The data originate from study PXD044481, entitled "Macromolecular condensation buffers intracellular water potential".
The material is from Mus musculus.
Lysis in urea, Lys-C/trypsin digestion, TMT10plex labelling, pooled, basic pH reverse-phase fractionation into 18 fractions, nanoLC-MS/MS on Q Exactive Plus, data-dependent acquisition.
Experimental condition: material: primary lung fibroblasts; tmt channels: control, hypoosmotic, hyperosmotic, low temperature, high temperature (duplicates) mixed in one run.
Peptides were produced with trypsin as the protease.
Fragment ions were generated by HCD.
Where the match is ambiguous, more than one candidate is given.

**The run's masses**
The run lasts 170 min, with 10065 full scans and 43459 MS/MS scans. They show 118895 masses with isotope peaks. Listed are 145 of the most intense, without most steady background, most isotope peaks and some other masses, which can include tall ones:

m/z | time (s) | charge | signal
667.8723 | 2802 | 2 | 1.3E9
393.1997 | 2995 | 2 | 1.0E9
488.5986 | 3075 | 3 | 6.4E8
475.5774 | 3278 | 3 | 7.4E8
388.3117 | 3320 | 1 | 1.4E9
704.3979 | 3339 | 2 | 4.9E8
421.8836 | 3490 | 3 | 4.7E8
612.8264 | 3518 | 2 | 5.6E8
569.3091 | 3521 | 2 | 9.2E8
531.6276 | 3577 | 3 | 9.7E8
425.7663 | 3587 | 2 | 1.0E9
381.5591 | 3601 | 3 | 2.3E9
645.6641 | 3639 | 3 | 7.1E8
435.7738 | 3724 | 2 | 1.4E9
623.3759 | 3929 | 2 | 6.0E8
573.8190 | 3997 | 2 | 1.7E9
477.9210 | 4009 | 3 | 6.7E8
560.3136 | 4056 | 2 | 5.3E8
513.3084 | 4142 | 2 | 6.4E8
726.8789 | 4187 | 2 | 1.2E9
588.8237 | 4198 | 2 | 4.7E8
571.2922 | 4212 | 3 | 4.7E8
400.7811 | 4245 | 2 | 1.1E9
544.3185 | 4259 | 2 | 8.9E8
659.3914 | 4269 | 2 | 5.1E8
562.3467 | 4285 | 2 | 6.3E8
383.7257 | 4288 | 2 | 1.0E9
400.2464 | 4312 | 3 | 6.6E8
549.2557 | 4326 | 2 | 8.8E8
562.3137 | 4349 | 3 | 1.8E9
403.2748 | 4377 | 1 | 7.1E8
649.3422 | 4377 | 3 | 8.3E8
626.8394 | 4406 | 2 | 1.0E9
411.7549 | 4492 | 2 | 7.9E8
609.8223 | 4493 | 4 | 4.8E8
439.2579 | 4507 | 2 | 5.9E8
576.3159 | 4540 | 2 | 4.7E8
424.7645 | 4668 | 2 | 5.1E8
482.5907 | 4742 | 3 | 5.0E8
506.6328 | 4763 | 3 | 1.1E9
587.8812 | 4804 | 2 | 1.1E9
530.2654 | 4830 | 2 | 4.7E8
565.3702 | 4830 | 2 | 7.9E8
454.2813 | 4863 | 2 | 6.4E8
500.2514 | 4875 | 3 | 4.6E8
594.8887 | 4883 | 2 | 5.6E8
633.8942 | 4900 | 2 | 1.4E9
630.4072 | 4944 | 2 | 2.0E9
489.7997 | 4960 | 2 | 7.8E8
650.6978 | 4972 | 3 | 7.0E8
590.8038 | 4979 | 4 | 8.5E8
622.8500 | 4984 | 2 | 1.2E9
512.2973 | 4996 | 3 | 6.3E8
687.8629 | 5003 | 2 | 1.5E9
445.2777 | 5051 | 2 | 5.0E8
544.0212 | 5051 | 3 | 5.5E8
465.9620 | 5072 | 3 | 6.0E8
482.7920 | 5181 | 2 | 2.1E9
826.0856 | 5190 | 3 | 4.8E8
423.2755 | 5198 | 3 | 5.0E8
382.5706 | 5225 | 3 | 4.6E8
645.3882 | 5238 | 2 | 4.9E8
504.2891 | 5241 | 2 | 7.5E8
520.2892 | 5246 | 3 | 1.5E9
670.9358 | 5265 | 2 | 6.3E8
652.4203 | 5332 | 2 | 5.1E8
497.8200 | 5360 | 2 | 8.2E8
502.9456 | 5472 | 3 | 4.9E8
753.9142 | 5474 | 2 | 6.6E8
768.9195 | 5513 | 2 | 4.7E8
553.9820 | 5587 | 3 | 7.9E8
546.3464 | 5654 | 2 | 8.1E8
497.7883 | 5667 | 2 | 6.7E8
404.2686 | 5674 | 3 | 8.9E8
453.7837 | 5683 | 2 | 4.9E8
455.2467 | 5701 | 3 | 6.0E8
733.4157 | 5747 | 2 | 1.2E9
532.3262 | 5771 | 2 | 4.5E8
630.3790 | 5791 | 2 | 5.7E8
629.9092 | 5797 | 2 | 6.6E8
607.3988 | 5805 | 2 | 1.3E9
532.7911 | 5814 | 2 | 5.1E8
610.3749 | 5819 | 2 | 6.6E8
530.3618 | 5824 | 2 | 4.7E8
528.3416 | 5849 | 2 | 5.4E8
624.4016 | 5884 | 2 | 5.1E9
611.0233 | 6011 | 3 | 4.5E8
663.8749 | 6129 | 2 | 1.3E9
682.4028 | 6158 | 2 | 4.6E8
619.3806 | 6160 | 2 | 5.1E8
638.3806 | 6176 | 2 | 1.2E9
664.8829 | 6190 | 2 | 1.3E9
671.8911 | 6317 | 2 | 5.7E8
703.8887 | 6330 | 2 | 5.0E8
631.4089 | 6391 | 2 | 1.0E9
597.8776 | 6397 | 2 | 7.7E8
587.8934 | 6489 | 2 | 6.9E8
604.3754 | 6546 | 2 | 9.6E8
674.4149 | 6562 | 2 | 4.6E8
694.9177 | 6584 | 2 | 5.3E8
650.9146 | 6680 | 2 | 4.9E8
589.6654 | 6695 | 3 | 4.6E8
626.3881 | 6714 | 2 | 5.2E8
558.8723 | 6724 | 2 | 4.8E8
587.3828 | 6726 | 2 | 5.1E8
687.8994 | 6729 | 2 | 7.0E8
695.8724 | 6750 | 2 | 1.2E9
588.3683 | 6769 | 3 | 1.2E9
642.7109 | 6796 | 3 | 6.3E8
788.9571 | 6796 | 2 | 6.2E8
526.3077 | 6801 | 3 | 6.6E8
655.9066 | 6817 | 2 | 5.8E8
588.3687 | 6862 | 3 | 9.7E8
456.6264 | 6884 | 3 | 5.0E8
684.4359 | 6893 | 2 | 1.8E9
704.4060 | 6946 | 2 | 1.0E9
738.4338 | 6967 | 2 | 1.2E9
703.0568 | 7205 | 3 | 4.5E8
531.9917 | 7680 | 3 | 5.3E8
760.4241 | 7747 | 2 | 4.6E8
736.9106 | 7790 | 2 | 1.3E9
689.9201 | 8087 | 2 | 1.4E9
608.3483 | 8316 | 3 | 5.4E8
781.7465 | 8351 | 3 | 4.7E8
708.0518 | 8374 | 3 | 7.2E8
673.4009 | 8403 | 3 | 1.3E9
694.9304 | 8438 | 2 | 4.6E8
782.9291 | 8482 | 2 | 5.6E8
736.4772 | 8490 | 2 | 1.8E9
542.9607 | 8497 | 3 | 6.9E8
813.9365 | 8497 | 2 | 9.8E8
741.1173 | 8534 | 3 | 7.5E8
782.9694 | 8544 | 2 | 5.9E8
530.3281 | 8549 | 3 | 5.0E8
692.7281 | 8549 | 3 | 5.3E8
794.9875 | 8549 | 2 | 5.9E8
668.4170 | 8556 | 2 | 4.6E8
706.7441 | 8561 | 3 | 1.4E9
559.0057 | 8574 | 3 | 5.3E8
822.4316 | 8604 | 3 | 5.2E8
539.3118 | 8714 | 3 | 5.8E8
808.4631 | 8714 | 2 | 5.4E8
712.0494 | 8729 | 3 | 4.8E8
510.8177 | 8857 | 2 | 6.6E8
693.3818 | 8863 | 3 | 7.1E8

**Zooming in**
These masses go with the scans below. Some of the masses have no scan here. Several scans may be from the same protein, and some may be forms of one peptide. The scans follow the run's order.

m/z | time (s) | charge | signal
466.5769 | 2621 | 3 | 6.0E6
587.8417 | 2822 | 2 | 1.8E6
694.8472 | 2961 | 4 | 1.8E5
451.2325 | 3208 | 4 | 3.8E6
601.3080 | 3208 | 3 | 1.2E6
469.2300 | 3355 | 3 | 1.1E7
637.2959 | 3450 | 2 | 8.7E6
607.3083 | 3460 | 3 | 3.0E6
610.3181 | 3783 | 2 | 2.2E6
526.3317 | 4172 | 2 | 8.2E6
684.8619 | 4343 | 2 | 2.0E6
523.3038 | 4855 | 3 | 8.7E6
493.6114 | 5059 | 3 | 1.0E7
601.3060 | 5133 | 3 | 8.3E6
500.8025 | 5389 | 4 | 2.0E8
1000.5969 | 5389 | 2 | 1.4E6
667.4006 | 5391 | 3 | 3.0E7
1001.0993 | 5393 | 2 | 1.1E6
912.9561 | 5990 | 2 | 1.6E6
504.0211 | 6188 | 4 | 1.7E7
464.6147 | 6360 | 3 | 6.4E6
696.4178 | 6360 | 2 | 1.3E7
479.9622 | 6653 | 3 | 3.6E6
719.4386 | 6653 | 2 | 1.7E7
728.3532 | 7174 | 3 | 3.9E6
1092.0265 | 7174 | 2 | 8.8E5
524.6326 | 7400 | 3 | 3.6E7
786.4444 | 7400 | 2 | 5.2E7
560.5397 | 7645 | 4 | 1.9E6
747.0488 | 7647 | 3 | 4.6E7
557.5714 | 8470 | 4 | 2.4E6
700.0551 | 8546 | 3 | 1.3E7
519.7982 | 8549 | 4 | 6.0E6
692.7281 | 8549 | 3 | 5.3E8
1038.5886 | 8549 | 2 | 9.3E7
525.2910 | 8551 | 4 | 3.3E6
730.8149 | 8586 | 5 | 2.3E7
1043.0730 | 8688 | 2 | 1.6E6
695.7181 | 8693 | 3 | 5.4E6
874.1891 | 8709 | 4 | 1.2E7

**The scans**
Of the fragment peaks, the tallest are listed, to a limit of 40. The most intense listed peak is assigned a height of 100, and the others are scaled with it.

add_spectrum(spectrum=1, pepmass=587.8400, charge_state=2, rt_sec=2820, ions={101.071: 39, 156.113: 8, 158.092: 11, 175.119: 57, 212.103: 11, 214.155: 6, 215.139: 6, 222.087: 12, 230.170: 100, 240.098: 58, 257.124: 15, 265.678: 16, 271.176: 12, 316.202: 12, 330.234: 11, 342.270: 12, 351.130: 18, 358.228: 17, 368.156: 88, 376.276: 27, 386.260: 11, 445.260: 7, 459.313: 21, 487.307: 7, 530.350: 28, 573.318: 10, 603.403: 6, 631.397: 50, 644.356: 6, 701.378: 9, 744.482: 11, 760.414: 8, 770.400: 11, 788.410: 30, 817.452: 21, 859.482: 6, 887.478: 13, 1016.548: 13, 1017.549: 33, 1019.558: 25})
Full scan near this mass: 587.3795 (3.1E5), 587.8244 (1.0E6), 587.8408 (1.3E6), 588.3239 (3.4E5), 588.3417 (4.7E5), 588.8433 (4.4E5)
Best candidate: (+229.16)-QSQAGSVLR
Match probability: 0.99
From: Run domain Beclin-1-interacting and cysteine-rich domain-containing protein (Rubcn, Q80U62)
Ions assigned: {"imm. Q": 101.071, "y1-NH3": 158.092, "y1": 175.119, "cleaved tag": 230.170, "internal-QAG": 257.124, "y2-NH3": 271.176, "a1": 330.234, "b1": 358.228, "b2": 445.260, "b3": 573.318, "b4": 644.356, "b5": 701.378, "a6": 760.414, "b6-H2O": 770.400, "b6": 788.410, "y8": 817.452, "a7": 859.482, "b7": 887.478}

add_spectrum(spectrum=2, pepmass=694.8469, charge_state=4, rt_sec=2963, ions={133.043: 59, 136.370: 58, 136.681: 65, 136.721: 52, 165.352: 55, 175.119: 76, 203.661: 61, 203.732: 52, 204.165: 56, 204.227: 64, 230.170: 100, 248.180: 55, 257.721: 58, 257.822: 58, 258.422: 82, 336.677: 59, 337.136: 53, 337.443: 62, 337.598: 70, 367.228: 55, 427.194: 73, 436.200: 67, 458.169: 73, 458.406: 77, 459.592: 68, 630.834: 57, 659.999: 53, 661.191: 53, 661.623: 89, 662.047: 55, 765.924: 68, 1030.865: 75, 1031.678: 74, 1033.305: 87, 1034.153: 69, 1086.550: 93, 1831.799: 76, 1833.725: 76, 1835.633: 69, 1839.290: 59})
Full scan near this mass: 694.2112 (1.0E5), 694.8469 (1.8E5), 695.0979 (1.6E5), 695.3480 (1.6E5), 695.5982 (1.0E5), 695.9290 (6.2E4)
Best candidate: (+229.16)-HTSC(+57.02)SSAGNDSK(+229.16)PVQEASNVSR
Match probability: 0.60
Could also be: another sequence or form, 0.40
From: Stromal interaction molecule 2 (Stim2, P83093), if the peptide is right
Ions assigned: {"imm. C(cam)": 133.043, "y1": 175.119, "cleaved tag": 230.170, "b1": 367.228, "b6-H2O^2": 436.200, "y12^2": 765.924, "y10": 1086.550}

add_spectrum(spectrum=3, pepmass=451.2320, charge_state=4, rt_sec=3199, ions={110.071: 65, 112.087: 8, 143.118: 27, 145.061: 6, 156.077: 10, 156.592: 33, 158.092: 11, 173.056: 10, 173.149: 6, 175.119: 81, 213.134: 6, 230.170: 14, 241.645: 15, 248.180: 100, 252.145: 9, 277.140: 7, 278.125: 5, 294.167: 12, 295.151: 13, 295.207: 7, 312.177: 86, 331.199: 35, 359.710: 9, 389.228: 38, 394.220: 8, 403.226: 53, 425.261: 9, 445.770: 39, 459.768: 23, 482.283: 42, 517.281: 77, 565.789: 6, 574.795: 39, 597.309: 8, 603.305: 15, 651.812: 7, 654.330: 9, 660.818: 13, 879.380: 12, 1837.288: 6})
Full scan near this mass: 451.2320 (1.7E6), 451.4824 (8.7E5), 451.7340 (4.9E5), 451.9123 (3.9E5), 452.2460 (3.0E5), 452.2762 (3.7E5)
Best candidate: (+229.16)-AAGADGTDLFNEVHR
Match probability: 0.90
From: Cytochrome b5 reductase 4 (Cyb5r4, Q3TDX8)
Ions assigned: {"imm. H": 110.071, "imm. R-NH3": 112.087, "y2^2": 156.592, "y1-NH3": 158.092, "y1": 175.119, "cleaved tag": 230.170, "y2-H2O": 294.167, "y2-NH3": 295.151, "y2": 312.177, "y3-NH3": 394.220, "y11^2": 651.812, "y5": 654.330}

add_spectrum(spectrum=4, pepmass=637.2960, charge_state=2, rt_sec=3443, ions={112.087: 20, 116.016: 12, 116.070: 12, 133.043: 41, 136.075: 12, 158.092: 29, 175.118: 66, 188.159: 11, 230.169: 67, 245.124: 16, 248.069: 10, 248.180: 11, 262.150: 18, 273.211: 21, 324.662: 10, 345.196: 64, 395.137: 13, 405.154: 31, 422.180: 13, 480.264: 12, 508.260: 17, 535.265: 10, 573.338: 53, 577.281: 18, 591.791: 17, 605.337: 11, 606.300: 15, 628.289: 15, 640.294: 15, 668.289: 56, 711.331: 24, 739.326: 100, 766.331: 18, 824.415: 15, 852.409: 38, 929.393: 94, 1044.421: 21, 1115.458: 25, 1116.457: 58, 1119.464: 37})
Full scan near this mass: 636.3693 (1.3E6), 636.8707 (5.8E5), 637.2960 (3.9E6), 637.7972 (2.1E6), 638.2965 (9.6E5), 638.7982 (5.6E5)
Best candidate: (+229.16)-DYC(+57.02)AIC(+57.02)SR
Match probability: 0.99
From: FHF complex subunit HOOK interacting protein 2A (Fhip2a, Q8CDM8)
Ions assigned: {"imm. R-NH3": 112.087, "imm. C(cam)": 133.043, "imm. Y": 136.075, "y1-NH3": 158.092, "y1": 175.118, "cleaved tag": 230.169, "y2-NH3": 245.124, "internal-C(+57.02)S": 248.069, "y2": 262.150, "b1": 345.196, "internal-YC(+57.02)A": 395.137, "y3-NH3": 405.154, "y3": 422.180, "a2": 480.264, "b2": 508.260, "y4": 535.265, "y5": 606.300, "precursor-H2O^2": 628.289, "a3": 640.294, "b3": 668.289, "a4": 711.331, "b4": 739.326, "y6": 766.331, "a5": 824.415, "b5": 852.409, "y7": 929.393}

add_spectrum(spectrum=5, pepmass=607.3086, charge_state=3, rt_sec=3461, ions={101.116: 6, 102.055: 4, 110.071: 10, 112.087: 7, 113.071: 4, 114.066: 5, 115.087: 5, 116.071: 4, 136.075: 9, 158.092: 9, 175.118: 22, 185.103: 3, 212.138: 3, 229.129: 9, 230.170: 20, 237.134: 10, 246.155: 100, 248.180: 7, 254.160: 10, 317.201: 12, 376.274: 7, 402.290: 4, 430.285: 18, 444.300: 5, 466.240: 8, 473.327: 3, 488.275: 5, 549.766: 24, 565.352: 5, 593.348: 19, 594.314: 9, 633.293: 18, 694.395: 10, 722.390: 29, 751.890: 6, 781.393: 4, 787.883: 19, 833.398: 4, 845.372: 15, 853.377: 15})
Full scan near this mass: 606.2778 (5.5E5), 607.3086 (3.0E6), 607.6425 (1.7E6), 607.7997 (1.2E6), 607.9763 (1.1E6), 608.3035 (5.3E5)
Best candidate: (+229.16)-SLYEPRPDGSQDAR
Match probability: 0.99
From: Proline and serine-rich protein 2 (Proser2, Q8C5R2)
Ions assigned: {"imm. E": 102.055, "imm. R-NH3": 112.087, "imm. Y": 136.075, "y1-NH3": 158.092, "y1": 175.118, "y2-NH3": 229.129, "cleaved tag": 230.170, "y2": 246.155, "internal-PR": 254.160, "b1": 317.201, "a2": 402.290, "b2": 430.285, "internal-PRPD": 466.240, "b6^2": 488.275, "y10^2": 549.766, "a3": 565.352, "b3": 593.348, "b8^2": 594.314, "y6": 633.293, "a4": 694.395, "b4": 722.390, "b12^2": 787.883, "y8": 845.372}

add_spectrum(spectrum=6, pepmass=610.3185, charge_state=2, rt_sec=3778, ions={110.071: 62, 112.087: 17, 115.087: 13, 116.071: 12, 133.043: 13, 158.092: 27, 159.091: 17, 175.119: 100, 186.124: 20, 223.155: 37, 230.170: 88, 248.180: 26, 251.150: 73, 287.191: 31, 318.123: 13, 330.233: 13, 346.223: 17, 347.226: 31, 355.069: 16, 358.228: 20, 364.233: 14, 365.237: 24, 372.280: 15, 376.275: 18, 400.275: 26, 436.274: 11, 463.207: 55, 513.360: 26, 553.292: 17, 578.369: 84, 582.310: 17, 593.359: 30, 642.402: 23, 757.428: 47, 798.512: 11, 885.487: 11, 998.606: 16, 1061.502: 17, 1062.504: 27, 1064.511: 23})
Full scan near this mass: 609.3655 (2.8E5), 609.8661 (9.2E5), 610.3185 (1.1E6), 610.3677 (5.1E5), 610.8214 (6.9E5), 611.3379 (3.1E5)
Best candidate: (+229.16)-GILEDQC(+57.02)R
Match probability: 0.99
From: Probable inactive tRNA-specific adenosine deaminase-like protein 3 (Adat3, Q6PAT0)
Ions assigned: {"imm. R-NH3": 112.087, "imm. C(cam)": 133.043, "y1-NH3": 158.092, "y1": 175.119, "cleaved tag": 230.170, "b1": 287.191, "y2-NH3": 318.123, "a2": 372.280, "b2": 400.275, "y3": 463.207, "b3": 513.360, "b4": 642.402, "b5": 757.428, "b6": 885.487}

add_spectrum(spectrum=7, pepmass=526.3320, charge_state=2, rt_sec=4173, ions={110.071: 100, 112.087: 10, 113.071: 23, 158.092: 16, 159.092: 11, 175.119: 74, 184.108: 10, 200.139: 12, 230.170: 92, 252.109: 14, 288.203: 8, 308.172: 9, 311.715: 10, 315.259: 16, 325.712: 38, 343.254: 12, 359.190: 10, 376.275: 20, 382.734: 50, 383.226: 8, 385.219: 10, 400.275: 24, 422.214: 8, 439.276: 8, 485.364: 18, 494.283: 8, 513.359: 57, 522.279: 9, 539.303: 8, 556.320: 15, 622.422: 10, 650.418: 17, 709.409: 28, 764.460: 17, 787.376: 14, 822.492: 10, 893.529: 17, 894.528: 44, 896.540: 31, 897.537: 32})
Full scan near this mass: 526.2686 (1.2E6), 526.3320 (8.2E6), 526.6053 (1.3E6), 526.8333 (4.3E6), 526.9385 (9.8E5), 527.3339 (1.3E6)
Best candidate: (+229.16)-IGLHNLR
Match probability: 0.99
From: Multidrug resistance-associated protein 1 (Abcc1, O35379)
Ions assigned: {"imm. H": 110.071, "imm. R-NH3": 112.087, "y1-NH3": 158.092, "y1": 175.119, "cleaved tag": 230.170, "internal-HN": 252.109, "y2": 288.203, "internal-GLH": 308.172, "a1": 315.259, "b4^2": 325.712, "b1": 343.254, "b5^2": 382.734, "y3-NH3": 385.219, "b2": 400.275, "internal-GLHN": 422.214, "b6^2": 439.276, "a3": 485.364, "b3": 513.359, "y4-NH3": 522.279, "y4": 539.303, "a4": 622.422, "b4": 650.418, "y6": 709.409, "b5": 764.460}

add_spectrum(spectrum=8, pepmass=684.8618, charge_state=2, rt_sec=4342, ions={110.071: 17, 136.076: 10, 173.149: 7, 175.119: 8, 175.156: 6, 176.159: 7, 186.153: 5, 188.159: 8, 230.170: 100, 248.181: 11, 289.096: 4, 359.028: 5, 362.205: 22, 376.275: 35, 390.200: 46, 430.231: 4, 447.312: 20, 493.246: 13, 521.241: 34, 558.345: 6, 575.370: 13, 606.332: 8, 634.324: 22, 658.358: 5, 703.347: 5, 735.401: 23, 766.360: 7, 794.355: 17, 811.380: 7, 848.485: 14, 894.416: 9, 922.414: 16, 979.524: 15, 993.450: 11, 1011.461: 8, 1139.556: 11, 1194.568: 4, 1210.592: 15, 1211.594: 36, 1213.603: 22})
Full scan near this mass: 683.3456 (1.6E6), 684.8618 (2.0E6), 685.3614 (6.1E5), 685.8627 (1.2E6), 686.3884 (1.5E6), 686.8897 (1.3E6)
Best candidate: (+229.16)-C(+57.02)MLC(+57.02)QAK(+229.16)
Match probability: 0.99
From: Run domain Beclin-1-interacting and cysteine-rich domain-containing protein (Rubcn, Q80U62)
Ions assigned: {"cleaved tag": 230.170, "internal-C(+57.02)Q": 289.096, "a1": 362.205, "y1": 376.275, "b1": 390.200, "y2": 447.312, "a2": 493.246, "b2": 521.241, "y3-NH3": 558.345, "y3": 575.370, "a3": 606.332, "b3": 634.324, "y4": 735.401, "a4": 766.360, "b4": 794.355, "y5": 848.485, "a5": 894.416, "b5": 922.414, "y6": 979.524, "b6": 993.450}

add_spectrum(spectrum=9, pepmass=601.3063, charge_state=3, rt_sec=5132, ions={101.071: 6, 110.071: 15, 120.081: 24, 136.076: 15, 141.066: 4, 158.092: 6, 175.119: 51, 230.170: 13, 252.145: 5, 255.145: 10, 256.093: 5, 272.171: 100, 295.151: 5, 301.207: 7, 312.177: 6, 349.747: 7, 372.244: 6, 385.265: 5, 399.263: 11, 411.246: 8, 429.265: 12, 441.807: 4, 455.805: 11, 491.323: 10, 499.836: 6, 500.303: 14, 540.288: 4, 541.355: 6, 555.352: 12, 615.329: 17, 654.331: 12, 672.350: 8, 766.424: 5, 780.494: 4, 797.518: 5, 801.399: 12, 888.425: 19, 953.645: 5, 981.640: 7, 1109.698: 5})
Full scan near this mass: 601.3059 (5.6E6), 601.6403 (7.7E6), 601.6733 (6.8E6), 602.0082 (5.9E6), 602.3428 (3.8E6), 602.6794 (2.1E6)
The same neutral mass as scan 3, at another charge, but 32 min later. The peaks in common include that scan's y1, y2 and y5.
Best candidate: (+229.16)-AAGADGTDLFNEVHR
Match probability: 0.99
From: Cytochrome b5 reductase 4 (Cyb5r4, Q3TDX8)
Ions assigned: {"imm. H": 110.071, "imm. F": 120.081, "y1-NH3": 158.092, "y1": 175.119, "cleaved tag": 230.170, "y2-NH3": 295.151, "b1": 301.207, "y2": 312.177, "b2": 372.244, "y3": 411.246, "b3": 429.265, "b4": 500.303, "y4": 540.288, "b5": 615.329, "y5": 654.331, "b6": 672.350, "y6": 801.399, "b8": 888.425}

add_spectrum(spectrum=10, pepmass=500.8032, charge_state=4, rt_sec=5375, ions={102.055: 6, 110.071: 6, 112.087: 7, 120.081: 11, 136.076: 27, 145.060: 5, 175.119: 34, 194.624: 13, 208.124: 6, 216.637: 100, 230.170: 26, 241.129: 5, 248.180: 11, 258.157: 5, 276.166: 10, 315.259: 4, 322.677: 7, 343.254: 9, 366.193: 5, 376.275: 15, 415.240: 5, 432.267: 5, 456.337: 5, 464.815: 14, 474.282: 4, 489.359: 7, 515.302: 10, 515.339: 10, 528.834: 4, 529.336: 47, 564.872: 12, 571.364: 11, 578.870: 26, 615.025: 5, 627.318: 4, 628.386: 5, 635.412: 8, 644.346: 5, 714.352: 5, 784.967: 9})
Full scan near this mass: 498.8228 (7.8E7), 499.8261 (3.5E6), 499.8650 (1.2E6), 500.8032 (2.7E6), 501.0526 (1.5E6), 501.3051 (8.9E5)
Best candidate: (+229.16)-LIDK(+229.16)EVISPDTRR
Match probability: 0.99
From: NADH-cytochrome b5 reductase 3 (Cyb5r3, Q9DCN2)
Ions assigned: {"imm. E": 102.055, "imm. R-NH3": 112.087, "y1": 175.119, "y3-NH3^2": 208.124, "y3^2": 216.637, "cleaved tag": 230.170, "internal-TR": 258.157, "a1": 315.259, "y5^2": 322.677, "b1": 343.254, "y6^2": 366.193, "y3-NH3": 415.240, "y3": 432.267, "b2": 456.337, "b4^2": 464.815, "b5^2": 529.336, "b3": 571.364, "b6^2": 578.870, "y5-NH3": 627.318, "b7^2": 635.412, "y5": 644.346, "y6-NH3": 714.352, "b10^2": 784.967}

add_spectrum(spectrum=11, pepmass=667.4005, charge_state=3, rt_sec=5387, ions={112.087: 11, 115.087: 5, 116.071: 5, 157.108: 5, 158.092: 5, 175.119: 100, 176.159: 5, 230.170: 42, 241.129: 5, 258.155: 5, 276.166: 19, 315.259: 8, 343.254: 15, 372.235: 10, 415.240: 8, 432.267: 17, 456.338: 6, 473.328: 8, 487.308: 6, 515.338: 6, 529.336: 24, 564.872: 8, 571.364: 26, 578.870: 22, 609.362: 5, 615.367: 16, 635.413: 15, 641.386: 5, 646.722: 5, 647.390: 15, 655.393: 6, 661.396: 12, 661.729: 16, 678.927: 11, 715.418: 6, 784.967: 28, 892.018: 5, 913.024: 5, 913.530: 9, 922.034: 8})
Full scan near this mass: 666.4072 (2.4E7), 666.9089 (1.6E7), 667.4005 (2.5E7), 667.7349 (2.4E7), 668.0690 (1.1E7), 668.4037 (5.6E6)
The same neutral mass as scan 10, at another charge and at about the same time. Recurring here: scan 10's b2, b3, b5^2, b6^2, b7^2, b10^2, y1 and y3.
Best candidate: (+229.16)-LIDK(+229.16)EVISPDTRR
Match probability: 0.99
From: NADH-cytochrome b5 reductase 3 (Cyb5r3, Q9DCN2)
Ions assigned: {"imm. R-NH3": 112.087, "y1-H2O": 157.108, "y1-NH3": 158.092, "y1": 175.119, "cleaved tag": 230.170, "internal-TR": 258.155, "a1": 315.259, "b1": 343.254, "y3-NH3": 415.240, "y3": 432.267, "b2": 456.338, "internal-K(+229.16)E": 487.308, "b5^2": 529.336, "b3": 571.364, "b6^2": 578.870, "b7^2": 635.413, "precursor-H2O^3": 661.396, "precursor-NH3^3": 661.729, "b8^2": 678.927, "y10^2": 715.418, "b10^2": 784.967}

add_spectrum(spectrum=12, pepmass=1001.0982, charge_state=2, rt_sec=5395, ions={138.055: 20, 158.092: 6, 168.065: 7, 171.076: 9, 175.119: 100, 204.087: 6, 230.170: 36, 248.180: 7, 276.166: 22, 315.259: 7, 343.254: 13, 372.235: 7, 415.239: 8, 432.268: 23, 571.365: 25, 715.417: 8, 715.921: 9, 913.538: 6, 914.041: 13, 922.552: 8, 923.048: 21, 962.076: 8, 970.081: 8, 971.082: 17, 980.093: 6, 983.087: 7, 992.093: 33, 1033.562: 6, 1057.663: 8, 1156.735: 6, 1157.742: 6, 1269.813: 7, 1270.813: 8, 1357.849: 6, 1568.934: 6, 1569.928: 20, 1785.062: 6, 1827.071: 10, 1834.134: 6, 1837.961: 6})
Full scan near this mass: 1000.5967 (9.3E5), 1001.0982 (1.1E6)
Best candidate: (+229.16)-LIDK(+229.16)EVISPDTRR with an M+1 precursor
Match probability: 0.99
From: NADH-cytochrome b5 reductase 3 (Cyb5r3, Q9DCN2)
Ions assigned: {"y1-NH3": 158.092, "y1": 175.119, "cleaved tag": 230.170, "a1": 315.259, "b1": 343.254, "y3-NH3": 415.239, "y3": 432.268, "b3": 571.365, "y10^2": 715.417, "y10^2 M+1": 715.921, "b12^2": 913.538, "b12^2 M+1": 914.041, "precursor-NH3^2": 992.093, "b5": 1057.663, "b6": 1156.735, "b6 M+1": 1157.742, "b7": 1269.813, "b7 M+1": 1270.813, "b10": 1568.934, "b10 M+1": 1569.928}

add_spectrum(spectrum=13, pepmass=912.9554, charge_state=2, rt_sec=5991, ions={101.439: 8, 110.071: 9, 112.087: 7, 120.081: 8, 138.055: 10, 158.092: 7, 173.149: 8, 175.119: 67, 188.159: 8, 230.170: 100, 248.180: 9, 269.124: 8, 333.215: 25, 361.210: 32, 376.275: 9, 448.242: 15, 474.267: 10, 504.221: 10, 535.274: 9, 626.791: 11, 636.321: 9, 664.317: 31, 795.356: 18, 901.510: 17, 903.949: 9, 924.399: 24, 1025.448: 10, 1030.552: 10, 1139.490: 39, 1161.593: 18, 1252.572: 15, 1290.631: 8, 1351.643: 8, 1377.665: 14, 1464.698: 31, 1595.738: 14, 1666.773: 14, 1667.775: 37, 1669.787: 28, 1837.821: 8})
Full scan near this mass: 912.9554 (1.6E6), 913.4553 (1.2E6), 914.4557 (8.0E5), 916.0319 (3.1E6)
Best candidate: (+229.16)-MSSEMETNIVAVER
Match probability: 0.99
From: Multidrug resistance-associated protein 1 (Abcc1, O35379)
Ions assigned: {"imm. R-NH3": 112.087, "y1-NH3": 158.092, "y1": 175.119, "cleaved tag": 230.170, "a1": 333.215, "b1": 361.210, "b2": 448.242, "y4": 474.267, "b3": 535.274, "a4": 636.321, "b4": 664.317, "b5": 795.356, "y8": 901.510, "precursor-H2O^2": 903.949, "b6": 924.399, "b7": 1025.448, "y9": 1030.552, "b8": 1139.490, "y10": 1161.593, "b9": 1252.572, "y11": 1290.631, "b10": 1351.643, "y12": 1377.665, "y13": 1464.698}

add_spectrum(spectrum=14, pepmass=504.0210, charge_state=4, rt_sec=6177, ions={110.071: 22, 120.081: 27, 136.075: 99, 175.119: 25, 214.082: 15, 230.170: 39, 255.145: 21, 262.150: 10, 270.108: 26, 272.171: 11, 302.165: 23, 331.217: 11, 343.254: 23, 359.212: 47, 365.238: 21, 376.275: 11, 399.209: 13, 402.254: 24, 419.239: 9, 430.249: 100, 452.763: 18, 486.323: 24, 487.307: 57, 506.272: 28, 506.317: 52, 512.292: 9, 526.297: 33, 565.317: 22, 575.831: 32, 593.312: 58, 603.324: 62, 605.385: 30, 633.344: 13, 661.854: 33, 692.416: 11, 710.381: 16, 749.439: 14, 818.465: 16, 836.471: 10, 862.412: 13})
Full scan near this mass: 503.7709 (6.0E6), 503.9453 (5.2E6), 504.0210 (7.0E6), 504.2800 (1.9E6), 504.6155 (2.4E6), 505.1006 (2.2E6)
Best candidate: unassigned

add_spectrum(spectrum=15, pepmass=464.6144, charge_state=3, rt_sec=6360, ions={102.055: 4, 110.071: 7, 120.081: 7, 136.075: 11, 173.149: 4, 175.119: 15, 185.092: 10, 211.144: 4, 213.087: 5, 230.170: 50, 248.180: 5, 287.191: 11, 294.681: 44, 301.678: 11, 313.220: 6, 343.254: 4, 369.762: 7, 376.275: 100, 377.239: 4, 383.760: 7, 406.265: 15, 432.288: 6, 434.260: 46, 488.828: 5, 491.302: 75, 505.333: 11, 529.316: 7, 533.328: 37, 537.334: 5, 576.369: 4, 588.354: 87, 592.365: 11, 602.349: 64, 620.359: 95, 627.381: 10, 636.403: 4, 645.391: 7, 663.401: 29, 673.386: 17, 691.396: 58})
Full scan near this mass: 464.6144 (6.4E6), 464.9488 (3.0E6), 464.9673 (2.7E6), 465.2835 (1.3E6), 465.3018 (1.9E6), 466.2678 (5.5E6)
Best candidate: (+229.16)-GFVSALPDK(+229.16)
Match probability: 0.99
From: Multidrug resistance-associated protein 1 (Abcc1, O35379)
Ions assigned: {"imm. F": 120.081, "internal-PD-CO": 185.092, "internal-LP": 211.144, "internal-PD": 213.087, "cleaved tag": 230.170, "b1": 287.191, "y3^2": 294.681, "y1": 376.275, "a2": 406.265, "b2": 434.260, "y2": 491.302, "a3": 505.333, "b3": 533.328, "y3": 588.354, "a4": 592.365, "b4-H2O": 602.349, "b4": 620.359, "a5": 663.401, "b5-H2O": 673.386, "b5": 691.396}

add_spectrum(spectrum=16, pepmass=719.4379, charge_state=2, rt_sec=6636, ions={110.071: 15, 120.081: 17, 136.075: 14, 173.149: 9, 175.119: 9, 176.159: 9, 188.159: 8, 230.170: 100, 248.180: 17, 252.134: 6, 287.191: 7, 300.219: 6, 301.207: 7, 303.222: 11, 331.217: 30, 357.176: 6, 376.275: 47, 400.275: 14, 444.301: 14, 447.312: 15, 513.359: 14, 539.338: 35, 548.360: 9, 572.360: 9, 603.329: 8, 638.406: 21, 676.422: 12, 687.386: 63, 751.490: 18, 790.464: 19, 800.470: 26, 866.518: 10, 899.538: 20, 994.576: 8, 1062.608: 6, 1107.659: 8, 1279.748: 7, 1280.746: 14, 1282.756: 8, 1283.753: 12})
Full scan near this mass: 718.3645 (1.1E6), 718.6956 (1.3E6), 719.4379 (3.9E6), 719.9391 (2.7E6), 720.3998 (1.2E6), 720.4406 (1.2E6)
Best candidate: (+229.16)-TLQDIVYK(+229.16)
Match probability: 0.99
From: Polycomb complex protein BMI-1 (Bmi1, P25916) (or a close relative)
Ions assigned: {"imm. Y": 136.075, "cleaved tag": 230.170, "a1": 303.222, "b1": 331.217, "internal-LQD": 357.176, "y1": 376.275, "b2": 444.301, "y2": 539.338, "b3": 572.360, "y3": 638.406, "b4": 687.386, "y4": 751.490, "b5": 800.470, "y5": 866.518, "b6": 899.538, "y6": 994.576, "b7": 1062.608, "y7": 1107.659}

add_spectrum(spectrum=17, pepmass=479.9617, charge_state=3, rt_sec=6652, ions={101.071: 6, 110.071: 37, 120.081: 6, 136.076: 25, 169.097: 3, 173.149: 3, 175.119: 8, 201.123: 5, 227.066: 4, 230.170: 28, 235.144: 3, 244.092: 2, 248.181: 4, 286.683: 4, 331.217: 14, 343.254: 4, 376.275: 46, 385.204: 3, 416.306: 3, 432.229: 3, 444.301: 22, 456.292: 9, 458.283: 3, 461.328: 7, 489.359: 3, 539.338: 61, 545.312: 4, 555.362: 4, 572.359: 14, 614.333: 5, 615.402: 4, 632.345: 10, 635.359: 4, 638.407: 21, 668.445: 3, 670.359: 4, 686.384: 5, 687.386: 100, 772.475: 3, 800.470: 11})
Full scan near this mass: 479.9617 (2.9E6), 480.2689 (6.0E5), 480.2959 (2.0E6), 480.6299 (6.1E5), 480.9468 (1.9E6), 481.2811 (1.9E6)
Same neutral mass as scan 16, in a different charge state and at about the same time. Recurring here: that scan's b1, b2, b3, b4, b5, y1, y2 and y3.
Best candidate: (+229.16)-TLQDIVYK(+229.16)
Match probability: 0.99
From: Polycomb complex protein BMI-1 (Bmi1, P25916) (or a close relative)
Ions assigned: {"imm. Q": 101.071, "imm. Y": 136.076, "cleaved tag": 230.170, "internal-QD": 244.092, "b1": 331.217, "y1": 376.275, "a2": 416.306, "b2": 444.301, "y2": 539.338, "b3": 572.359, "y3": 638.407, "b4-NH3": 670.359, "b4": 687.386, "a5": 772.475, "b5": 800.470}

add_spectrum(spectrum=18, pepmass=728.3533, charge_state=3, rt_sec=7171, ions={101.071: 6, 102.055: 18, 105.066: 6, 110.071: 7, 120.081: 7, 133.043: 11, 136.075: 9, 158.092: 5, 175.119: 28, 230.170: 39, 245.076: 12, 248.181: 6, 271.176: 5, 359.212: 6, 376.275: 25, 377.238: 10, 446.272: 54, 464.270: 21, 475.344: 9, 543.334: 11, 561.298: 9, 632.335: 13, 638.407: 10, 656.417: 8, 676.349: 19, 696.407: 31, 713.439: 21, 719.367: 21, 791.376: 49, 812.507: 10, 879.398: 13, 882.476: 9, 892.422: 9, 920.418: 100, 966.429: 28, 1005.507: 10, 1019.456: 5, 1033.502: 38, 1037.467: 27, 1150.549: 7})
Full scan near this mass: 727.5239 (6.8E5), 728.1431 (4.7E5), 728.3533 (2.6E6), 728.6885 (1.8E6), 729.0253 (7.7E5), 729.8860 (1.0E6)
Best candidate: (+229.16)-FSPDDELLASC(+57.02)SADGTLR
Match probability: 0.99
From: Apoptotic protease-activating factor 1 (Apaf1, O88879)
Ions assigned: {"imm. E": 102.055, "imm. F": 120.081, "imm. C(cam)": 133.043, "y1-NH3": 158.092, "y1": 175.119, "cleaved tag": 230.170, "internal-DE": 245.076, "y2-NH3": 271.176, "b1": 377.238, "y4": 446.272, "b2": 464.270, "y5": 561.298, "y6": 632.335, "b4": 676.349, "y7": 719.367, "b5": 791.376, "y8": 879.398, "a6": 892.422, "b6": 920.418, "y9": 966.429, "a7": 1005.507, "y10-H2O": 1019.456, "b7": 1033.502, "y10": 1037.467, "y11": 1150.549}

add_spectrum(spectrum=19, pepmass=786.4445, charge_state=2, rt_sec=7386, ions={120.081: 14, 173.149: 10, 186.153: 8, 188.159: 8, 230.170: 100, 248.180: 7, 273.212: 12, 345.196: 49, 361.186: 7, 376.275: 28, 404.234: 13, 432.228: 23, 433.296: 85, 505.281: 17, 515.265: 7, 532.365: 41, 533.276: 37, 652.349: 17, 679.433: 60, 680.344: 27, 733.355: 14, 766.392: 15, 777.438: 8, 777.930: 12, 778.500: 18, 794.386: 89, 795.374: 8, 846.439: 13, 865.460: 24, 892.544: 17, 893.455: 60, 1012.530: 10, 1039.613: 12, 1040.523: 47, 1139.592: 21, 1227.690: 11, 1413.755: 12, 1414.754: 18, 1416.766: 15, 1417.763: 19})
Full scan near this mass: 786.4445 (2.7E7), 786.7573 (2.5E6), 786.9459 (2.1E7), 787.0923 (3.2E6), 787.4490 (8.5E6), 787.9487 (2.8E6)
Best candidate: (+229.16)-DSTFNVFVGK(+229.16)
Match probability: 0.99
From: Peptidyl-prolyl cis-trans isomerase FKBP9 (Fkbp9, Q9Z247)
Ions assigned: {"imm. F": 120.081, "cleaved tag": 230.170, "b1": 345.196, "internal-FNV": 361.186, "y1": 376.275, "a2": 404.234, "b2": 432.228, "y2": 433.296, "a3": 505.281, "b3-H2O": 515.265, "y3": 532.365, "b3": 533.276, "a4": 652.349, "y4": 679.433, "b4": 680.344, "a5": 766.392, "precursor-H2O^2": 777.438, "precursor-NH3^2": 777.930, "y5": 778.500, "b5": 794.386, "a6": 865.460, "y6": 892.544, "b6": 893.455, "a7": 1012.530, "y7": 1039.613, "b7": 1040.523, "b8": 1139.592, "y9": 1227.690}

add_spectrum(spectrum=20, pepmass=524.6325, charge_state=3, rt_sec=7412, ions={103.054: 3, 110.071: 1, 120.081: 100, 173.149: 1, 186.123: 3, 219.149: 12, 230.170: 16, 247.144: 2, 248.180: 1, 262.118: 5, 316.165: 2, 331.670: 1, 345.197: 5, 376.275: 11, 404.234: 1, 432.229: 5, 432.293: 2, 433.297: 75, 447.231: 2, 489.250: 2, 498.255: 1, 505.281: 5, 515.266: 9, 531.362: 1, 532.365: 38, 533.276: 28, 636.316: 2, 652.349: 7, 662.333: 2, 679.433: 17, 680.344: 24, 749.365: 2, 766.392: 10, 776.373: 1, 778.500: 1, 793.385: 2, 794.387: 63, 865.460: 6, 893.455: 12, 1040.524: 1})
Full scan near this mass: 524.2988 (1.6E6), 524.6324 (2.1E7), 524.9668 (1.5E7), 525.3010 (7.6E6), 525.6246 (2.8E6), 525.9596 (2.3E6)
The same neutral mass as scan 19, in a different charge state and at about the same time. Shared peaks include scan 19's b5, b6, b7, y1, y2, y3, y4 and y5.
Best candidate: (+229.16)-DSTFNVFVGK(+229.16)
Match probability: 0.99
From: Peptidyl-prolyl cis-trans isomerase FKBP9 (Fkbp9, Q9Z247)
Ions assigned: {"imm. F": 120.081, "internal-VF-CO": 219.149, "cleaved tag": 230.170, "internal-VF": 247.144, "internal-FN": 262.118, "b1": 345.197, "y1": 376.275, "a2": 404.234, "b2": 432.229, "y2": 433.297, "a3": 505.281, "b3-H2O": 515.266, "y3": 532.365, "b3": 533.276, "a4": 652.349, "b4-H2O": 662.333, "y4": 679.433, "b4": 680.344, "a5": 766.392, "b5-H2O": 776.373, "y5": 778.500, "b5": 794.387, "a6": 865.460, "b6": 893.455, "b7": 1040.524}

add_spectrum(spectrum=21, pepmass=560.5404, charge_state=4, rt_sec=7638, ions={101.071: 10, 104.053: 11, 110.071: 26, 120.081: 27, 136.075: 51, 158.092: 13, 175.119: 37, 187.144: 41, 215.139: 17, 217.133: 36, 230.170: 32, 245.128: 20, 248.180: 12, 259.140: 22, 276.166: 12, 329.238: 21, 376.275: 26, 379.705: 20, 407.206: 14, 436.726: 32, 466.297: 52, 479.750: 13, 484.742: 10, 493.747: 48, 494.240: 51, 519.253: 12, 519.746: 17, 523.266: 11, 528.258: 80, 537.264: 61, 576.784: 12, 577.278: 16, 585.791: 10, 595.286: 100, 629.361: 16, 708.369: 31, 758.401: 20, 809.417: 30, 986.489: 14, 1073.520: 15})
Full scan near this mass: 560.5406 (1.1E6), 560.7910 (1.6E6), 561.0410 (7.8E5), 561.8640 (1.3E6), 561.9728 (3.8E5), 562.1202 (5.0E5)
Best candidate: (+229.16)-VHYENNSPFLTITSMTR
Match probability: 0.99
From: Dolichyl-diphosphooligosaccharide--protein glycosyltransferase subunit 1 (Rpn1, Q91YQ5)
Ions assigned: {"imm. M": 104.053, "imm. H": 110.071, "imm. F": 120.081, "imm. Y": 136.075, "y1-NH3": 158.092, "y1": 175.119, "internal-LT-CO": 187.144, "internal-LT": 215.139, "internal-PF-CO": 217.133, "cleaved tag": 230.170, "internal-PF": 245.128, "y2-NH3": 259.140, "y2": 276.166, "b1": 329.238, "b4^2": 379.705, "y3": 407.206, "b5^2": 436.726, "b2": 466.297, "b6-H2O^2": 484.742, "b6^2": 493.747, "y4": 494.240, "b7-H2O^2": 528.258, "b7^2": 537.264, "b8-H2O^2": 576.784, "y5-H2O": 577.278, "b8^2": 585.791, "y5": 595.286, "b3": 629.361, "y6": 708.369, "b4": 758.401, "y7": 809.417, "b6": 986.489, "b7": 1073.520}

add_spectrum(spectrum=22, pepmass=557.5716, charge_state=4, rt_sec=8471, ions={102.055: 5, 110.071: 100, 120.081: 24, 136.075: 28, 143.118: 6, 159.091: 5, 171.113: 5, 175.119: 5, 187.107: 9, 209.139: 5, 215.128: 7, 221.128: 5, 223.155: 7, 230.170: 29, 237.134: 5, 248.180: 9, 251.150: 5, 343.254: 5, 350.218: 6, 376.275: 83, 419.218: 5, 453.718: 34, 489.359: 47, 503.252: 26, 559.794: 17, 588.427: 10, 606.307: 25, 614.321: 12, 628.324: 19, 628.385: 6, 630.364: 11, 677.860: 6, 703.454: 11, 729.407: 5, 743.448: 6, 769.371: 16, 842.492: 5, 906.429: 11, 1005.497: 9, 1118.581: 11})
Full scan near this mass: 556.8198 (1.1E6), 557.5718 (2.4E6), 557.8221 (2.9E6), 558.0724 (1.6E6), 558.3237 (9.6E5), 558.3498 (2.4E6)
Best candidate: (+229.16)-NFDYHVLHVAVDVIK(+229.16)
Match probability: 0.99
From: Prostaglandin G/H synthase 1 (Ptgs1, P22437)
Ions assigned: {"imm. H": 110.071, "imm. F": 120.081, "imm. Y": 136.075, "internal-VA-CO": 143.118, "internal-VA": 171.113, "internal-HV-CO": 209.139, "internal-LH-CO": 223.155, "cleaved tag": 230.170, "internal-HV": 237.134, "internal-LH": 251.150, "internal-HVL": 350.218, "y1": 376.275, "b8^3": 419.218, "b5^2": 453.718, "y2": 489.359, "b6^2": 503.252, "b7^2": 559.794, "y3": 588.427, "b3": 606.307, "b8^2": 628.324, "b9^2": 677.860, "y4": 703.454, "b4": 769.371, "b5": 906.429, "b6": 1005.497, "b7": 1118.581}

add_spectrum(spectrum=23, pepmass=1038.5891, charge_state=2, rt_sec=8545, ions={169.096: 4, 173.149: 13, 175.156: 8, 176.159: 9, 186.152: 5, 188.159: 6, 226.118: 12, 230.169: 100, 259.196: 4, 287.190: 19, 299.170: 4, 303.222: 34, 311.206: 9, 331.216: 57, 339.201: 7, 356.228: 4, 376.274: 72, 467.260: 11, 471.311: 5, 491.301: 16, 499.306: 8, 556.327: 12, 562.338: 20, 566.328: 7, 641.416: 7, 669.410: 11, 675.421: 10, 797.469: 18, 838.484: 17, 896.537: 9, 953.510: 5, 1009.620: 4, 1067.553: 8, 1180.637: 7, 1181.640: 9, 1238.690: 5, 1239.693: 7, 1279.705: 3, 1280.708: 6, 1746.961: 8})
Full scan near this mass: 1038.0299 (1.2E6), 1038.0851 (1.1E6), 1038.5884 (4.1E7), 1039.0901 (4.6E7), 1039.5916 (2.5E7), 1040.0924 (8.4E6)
Best candidate: (+229.16)-TPAGLQVLNDYLADK(+229.16)
Match probability: 0.99
From: Elongation factor 1-beta (Eef1b, O70251)
Ions assigned: {"internal-PA": 169.096, "internal-PAG": 226.118, "cleaved tag": 230.169, "internal-GLQ": 299.170, "a1": 303.222, "b1": 331.216, "internal-PAGL": 339.201, "y1": 376.274, "internal-PAGLQ": 467.260, "a3": 471.311, "y2": 491.301, "b3": 499.306, "b4": 556.327, "y3": 562.338, "internal-PAGLQV": 566.328, "a5": 641.416, "b5": 669.410, "y4": 675.421, "b6": 797.469, "y5": 838.484, "b7": 896.537, "y6": 953.510, "b8": 1009.620, "y7": 1067.553, "y8": 1180.637, "y8 M+1": 1181.640, "b10": 1238.690, "b10 M+1": 1239.693, "y9": 1279.705}

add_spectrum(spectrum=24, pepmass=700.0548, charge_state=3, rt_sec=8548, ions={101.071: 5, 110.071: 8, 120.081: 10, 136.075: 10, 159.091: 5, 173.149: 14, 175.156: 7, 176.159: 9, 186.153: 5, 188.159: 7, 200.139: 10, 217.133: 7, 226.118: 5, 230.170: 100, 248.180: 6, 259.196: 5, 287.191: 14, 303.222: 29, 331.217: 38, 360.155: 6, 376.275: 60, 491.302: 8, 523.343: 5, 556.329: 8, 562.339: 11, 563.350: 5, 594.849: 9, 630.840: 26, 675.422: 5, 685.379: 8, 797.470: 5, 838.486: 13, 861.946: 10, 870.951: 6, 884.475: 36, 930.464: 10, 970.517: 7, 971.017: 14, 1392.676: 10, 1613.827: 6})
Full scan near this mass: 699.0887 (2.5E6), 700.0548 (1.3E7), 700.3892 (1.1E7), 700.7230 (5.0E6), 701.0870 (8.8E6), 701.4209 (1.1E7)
Relative to scan 23, this peptide measures about 21.98 Da heavier. Recurring here: that scan's b1, b4, b6, y1, y2, y3, y4 and y5.
Best candidate: (+229.16)-TPAGLQVLNDYLADK(+229.16) with a sodium ion in place of a proton (+21.982 Da) (unlocalised)
Match probability: 0.90
From: Elongation factor 1-beta (Eef1b, O70251)
Ions assigned: {"imm. Q": 101.071, "imm. Y": 136.075, "internal-PAG": 226.118, "cleaved tag": 230.170, "a1": 303.222, "b1": 331.217, "y1": 376.275, "y2": 491.302, "b4": 556.329, "y3": 562.339, "y4": 675.422, "b6": 797.470, "y5": 838.486, "y14^2": 884.475}

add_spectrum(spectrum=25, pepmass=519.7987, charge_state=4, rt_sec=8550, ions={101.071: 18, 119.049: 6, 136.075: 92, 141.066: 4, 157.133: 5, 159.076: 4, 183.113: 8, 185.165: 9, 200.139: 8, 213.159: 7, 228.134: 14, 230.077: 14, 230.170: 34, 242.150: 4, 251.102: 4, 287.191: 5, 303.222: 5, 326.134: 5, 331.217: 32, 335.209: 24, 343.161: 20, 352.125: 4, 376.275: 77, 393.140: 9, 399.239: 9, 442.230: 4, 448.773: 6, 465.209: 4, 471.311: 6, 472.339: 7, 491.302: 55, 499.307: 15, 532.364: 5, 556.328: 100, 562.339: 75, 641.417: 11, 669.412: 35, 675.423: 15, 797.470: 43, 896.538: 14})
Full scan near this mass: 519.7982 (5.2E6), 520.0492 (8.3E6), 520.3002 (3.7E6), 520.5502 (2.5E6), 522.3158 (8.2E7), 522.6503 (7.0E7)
The same neutral mass as scan 23, in a different charge state and at about the same time. Recurring here: that scan's b4, b5, b6, b7, y1, y2, y3 and y4.
Best candidate: (+229.16)-TPAGLQVLNDYLADK(+229.16)
Match probability: 0.99
From: Elongation factor 1-beta (Eef1b, O70251)
Ions assigned: {"imm. Q": 101.071, "imm. Y": 136.075, "internal-VL-CO": 185.165, "internal-QV-CO": 200.139, "internal-VL": 213.159, "internal-QV": 228.134, "internal-ND": 230.077, "cleaved tag": 230.170, "internal-LQ": 242.150, "a1": 303.222, "b1": 331.217, "internal-LND": 343.161, "y1": 376.275, "internal-NDY": 393.140, "internal-VLND": 442.230, "a3": 471.311, "y2": 491.302, "b3": 499.307, "b4": 556.328, "y3": 562.339, "a5": 641.417, "b5": 669.412, "y4": 675.423, "b6": 797.470, "b7": 896.538}

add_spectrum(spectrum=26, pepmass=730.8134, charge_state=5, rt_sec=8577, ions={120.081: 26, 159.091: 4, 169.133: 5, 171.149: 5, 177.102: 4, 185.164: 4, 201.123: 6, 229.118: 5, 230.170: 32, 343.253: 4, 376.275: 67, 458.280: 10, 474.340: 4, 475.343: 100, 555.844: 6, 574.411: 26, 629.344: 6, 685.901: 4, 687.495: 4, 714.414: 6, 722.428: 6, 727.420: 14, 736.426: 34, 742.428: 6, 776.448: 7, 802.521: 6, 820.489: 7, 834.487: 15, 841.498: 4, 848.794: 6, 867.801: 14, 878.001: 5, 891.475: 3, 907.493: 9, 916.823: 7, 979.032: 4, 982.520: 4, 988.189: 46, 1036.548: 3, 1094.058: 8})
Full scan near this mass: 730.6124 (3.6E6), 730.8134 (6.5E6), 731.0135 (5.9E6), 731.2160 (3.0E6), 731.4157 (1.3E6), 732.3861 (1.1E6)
Best candidate: (+229.16)-IDGNLVIRPYTPVSSDDDK(+229.16)GFVDLVVK(+229.16) with an M+1 precursor
Match probability: 0.99
From: NADH-cytochrome b5 reductase 3 (Cyb5r3, Q9DCN2)
Ions assigned: {"imm. F": 120.081, "internal-DL-CO": 201.123, "internal-DL": 229.118, "cleaved tag": 230.170, "b1": 343.253, "y1": 376.275, "b2": 458.280, "y2": 475.343, "b8^2": 555.844, "y3": 574.411, "b4": 629.344, "b10^2": 685.901, "y4": 687.495, "b11-H2O^2": 727.420, "b11^2": 736.426, "b5": 742.428, "y5": 802.521, "b13^2": 834.487, "b6": 841.498, "b19^3": 848.794, "b20^3": 867.801, "b14^2": 878.001, "b21^3": 916.823, "b16^2": 979.032, "b23^3": 988.189, "b17^2": 1036.548, "b18^2": 1094.058}

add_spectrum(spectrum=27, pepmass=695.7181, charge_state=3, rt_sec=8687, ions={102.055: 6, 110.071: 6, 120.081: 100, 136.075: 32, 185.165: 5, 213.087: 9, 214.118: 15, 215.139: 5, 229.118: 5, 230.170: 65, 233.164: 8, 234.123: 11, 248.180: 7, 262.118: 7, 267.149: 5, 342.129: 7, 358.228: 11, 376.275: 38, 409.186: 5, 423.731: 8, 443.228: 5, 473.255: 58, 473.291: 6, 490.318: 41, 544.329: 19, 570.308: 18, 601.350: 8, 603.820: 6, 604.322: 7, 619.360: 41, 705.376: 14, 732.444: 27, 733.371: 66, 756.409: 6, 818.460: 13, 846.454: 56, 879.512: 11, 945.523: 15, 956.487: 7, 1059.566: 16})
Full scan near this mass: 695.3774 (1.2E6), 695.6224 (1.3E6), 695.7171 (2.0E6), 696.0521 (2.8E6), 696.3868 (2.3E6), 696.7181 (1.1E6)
Best candidate: (+229.16)-QDPYLVNFFLENK(+229.16)
Match probability: 0.99
From: FHF complex subunit HOOK interacting protein 2A (Fhip2a, Q8CDM8)
Ions assigned: {"imm. E": 102.055, "imm. F": 120.081, "imm. Y": 136.075, "internal-DP": 213.087, "internal-VN": 214.118, "cleaved tag": 230.170, "internal-NF-CO": 234.123, "internal-NF": 262.118, "b1": 358.228, "y1": 376.275, "internal-NFF": 409.186, "b2": 473.255, "y2-NH3": 473.291, "y2": 490.318, "b3": 570.308, "y3-H2O": 601.350, "y3": 619.360, "a4": 705.376, "y4": 732.444, "b4": 733.371, "a5": 818.460, "b5": 846.454, "y5": 879.512, "b6": 945.523, "b7": 1059.566}

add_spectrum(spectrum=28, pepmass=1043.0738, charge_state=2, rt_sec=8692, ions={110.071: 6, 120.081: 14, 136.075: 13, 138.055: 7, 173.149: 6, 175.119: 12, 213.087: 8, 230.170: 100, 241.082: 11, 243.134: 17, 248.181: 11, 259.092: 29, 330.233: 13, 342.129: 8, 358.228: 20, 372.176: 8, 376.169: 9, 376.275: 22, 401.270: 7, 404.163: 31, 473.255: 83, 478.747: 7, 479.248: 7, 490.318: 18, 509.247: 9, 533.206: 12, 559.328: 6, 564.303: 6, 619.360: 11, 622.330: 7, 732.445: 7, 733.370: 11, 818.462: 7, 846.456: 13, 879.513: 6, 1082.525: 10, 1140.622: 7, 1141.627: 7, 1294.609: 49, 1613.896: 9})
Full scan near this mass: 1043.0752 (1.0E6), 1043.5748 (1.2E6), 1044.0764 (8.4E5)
Same neutral mass as scan 27, in a different charge state and at about the same time. Recurring here: scan 27's b2, b4, b5, y1, y2, y3, y4 and y5.
Best candidate: (+229.16)-QDPYLVNFFLENK(+229.16)
Match probability: 0.99
From: FHF complex subunit HOOK interacting protein 2A (Fhip2a, Q8CDM8)
Ions assigned: {"imm. F": 120.081, "imm. Y": 136.075, "cleaved tag": 230.170, "a1": 330.233, "b1": 358.228, "y1": 376.275, "b2": 473.255, "y2": 490.318, "y3": 619.360, "y4": 732.445, "b4": 733.370, "a5": 818.462, "b5": 846.456, "y5": 879.513, "y7": 1140.622, "y7 M+1": 1141.627}

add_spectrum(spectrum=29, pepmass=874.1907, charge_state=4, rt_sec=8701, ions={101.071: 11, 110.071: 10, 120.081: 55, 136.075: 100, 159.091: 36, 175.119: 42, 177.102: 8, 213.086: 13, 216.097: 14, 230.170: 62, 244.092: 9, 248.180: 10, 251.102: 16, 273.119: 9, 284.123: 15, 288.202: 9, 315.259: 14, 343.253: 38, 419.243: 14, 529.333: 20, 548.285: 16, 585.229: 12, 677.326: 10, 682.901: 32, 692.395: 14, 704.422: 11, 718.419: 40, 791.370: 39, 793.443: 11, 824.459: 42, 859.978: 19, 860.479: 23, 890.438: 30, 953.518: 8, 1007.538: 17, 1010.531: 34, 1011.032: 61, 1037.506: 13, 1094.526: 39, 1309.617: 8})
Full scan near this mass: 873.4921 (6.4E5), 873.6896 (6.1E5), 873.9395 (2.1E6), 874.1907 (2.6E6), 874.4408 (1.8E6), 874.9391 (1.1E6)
Best candidate: (+229.16)-LWYTVDK(+229.16)APDAWDYSQGFVNEEMIR with an M+2 precursor
Match probability: 0.99
From: NADH-cytochrome b5 reductase 3 (Cyb5r3, Q9DCN2)
Ions assigned: {"imm. Q": 101.071, "imm. F": 120.081, "imm. Y": 136.075, "imm. W": 159.091, "y1": 175.119, "internal-PD": 213.086, "internal-SQ": 216.097, "cleaved tag": 230.170, "internal-NE": 244.092, "internal-YS": 251.102, "internal-SQG": 273.119, "internal-APD": 284.123, "y2": 288.202, "a1": 315.259, "b1": 343.253, "y3": 419.243, "b2": 529.333, "y4": 548.285, "internal-PDAWD": 585.229, "y5": 677.326, "b7^2": 682.901, "b3": 692.395, "b8^2": 718.419, "y6": 791.370, "b4": 793.443, "b10^2": 824.459, "b11^2": 859.978, "b11^2 M+1": 860.479, "y7": 890.438, "b6": 1007.538, "b13^2": 1010.531, "b13^2 M+1": 1011.032, "y8": 1037.506, "y9": 1094.526, "y11": 1309.617}

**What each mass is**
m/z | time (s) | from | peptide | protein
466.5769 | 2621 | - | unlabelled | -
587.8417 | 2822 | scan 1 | (+229.16)-QSQAGSVLR | Rubcn
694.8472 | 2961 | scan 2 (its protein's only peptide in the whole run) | (+229.16)-HTSC(+57.02)SSAGNDSK(+229.16)PVQEASNVSR (uncertain) | Stim2, if the peptide is right (rests on one peptide)
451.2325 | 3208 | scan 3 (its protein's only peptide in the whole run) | (+229.16)-AAGADGTDLFNEVHR | Cyb5r4 (rests on one peptide)
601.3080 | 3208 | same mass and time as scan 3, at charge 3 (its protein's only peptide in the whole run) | (+229.16)-AAGADGTDLFNEVHR | Cyb5r4 (rests on one peptide)
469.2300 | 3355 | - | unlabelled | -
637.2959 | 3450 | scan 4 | (+229.16)-DYC(+57.02)AIC(+57.02)SR | Fhip2a
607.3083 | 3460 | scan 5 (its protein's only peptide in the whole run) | (+229.16)-SLYEPRPDGSQDAR | Proser2 (rests on one peptide)
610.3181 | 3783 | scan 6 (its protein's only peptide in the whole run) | (+229.16)-GILEDQC(+57.02)R | Adat3 (rests on one peptide)
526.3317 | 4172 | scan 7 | (+229.16)-IGLHNLR | Abcc1
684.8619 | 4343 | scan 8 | (+229.16)-C(+57.02)MLC(+57.02)QAK(+229.16) | Rubcn
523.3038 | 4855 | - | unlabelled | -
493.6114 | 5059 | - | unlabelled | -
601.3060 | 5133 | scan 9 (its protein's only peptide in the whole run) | (+229.16)-AAGADGTDLFNEVHR | Cyb5r4 (rests on one peptide)
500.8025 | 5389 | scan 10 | (+229.16)-LIDK(+229.16)EVISPDTRR | Cyb5r3
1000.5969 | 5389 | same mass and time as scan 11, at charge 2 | (+229.16)-LIDK(+229.16)EVISPDTRR | Cyb5r3
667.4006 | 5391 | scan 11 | (+229.16)-LIDK(+229.16)EVISPDTRR | Cyb5r3
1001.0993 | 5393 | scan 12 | (+229.16)-LIDK(+229.16)EVISPDTRR with an M+1 precursor | Cyb5r3
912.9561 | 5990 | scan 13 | (+229.16)-MSSEMETNIVAVER | Abcc1
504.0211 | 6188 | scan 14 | unlabelled | -
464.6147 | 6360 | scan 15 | (+229.16)-GFVSALPDK(+229.16) | Abcc1
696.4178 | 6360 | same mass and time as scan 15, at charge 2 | (+229.16)-GFVSALPDK(+229.16) | Abcc1
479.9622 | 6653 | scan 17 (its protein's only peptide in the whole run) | (+229.16)-TLQDIVYK(+229.16) | Bmi1 (or a close relative) (rests on one peptide)
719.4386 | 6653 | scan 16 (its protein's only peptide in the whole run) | (+229.16)-TLQDIVYK(+229.16) | Bmi1 (or a close relative) (rests on one peptide)
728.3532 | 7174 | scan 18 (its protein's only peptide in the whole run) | (+229.16)-FSPDDELLASC(+57.02)SADGTLR | Apaf1 (rests on one peptide)
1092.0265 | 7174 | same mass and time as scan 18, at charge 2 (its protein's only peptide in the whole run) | (+229.16)-FSPDDELLASC(+57.02)SADGTLR | Apaf1 (rests on one peptide)
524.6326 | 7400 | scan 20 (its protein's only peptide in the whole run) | (+229.16)-DSTFNVFVGK(+229.16) | Fkbp9 (rests on one peptide)
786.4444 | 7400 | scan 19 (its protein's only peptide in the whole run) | (+229.16)-DSTFNVFVGK(+229.16) | Fkbp9 (rests on one peptide)
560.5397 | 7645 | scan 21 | (+229.16)-VHYENNSPFLTITSMTR | Rpn1
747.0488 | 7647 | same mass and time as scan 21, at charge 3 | (+229.16)-VHYENNSPFLTITSMTR | Rpn1
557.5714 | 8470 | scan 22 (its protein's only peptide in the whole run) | (+229.16)-NFDYHVLHVAVDVIK(+229.16) | Ptgs1 (rests on one peptide)
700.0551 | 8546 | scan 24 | (+229.16)-TPAGLQVLNDYLADK(+229.16) and a sodium ion in place of a proton (+21.982 Da), position not fixed by the fragments | Eef1b
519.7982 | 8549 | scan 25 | (+229.16)-TPAGLQVLNDYLADK(+229.16) | Eef1b
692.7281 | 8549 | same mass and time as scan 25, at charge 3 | (+229.16)-TPAGLQVLNDYLADK(+229.16) | Eef1b
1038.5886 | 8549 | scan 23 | (+229.16)-TPAGLQVLNDYLADK(+229.16) | Eef1b
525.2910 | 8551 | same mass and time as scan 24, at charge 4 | (+229.16)-TPAGLQVLNDYLADK(+229.16), carrying a sodium ion in place of a proton (+21.982 Da) at an undetermined site | Eef1b
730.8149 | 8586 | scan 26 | (+229.16)-IDGNLVIRPYTPVSSDDDK(+229.16)GFVDLVVK(+229.16) with an M+1 precursor | Cyb5r3
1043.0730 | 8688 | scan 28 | (+229.16)-QDPYLVNFFLENK(+229.16) | Fhip2a
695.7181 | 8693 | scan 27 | (+229.16)-QDPYLVNFFLENK(+229.16) | Fhip2a
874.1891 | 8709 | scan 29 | (+229.16)-LWYTVDK(+229.16)APDAWDYSQGFVNEEMIR with an M+2 precursor | Cyb5r3

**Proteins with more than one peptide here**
- Scans 1 and 8: 2 peptides of Run domain Beclin-1-interacting and cysteine-rich domain-containing protein (Rubcn, Q80U62). These scans cover residues 379-387 and 865-871 of its 956 residues.
- Scans 4, 27 and 28: 2 peptides of FHF complex subunit HOOK interacting protein 2A (Fhip2a, Q8CDM8). These scans cover residues 164-176 and 603-610 of its 764 residues.
- Scans 7, 13 and 15: 3 peptides of Multidrug resistance-associated protein 1 (Abcc1, O35379). These scans cover residues 1247-1260, 1358-1364 and 1407-1415 of its 1528 residues.
- Scans 10, 11, 12, 26 and 29: 3 peptides of NADH-cytochrome b5 reductase 3 (Cyb5r3, Q9DCN2). These scans cover residues 47-59, 85-111 and 235-259 of its 301 residues.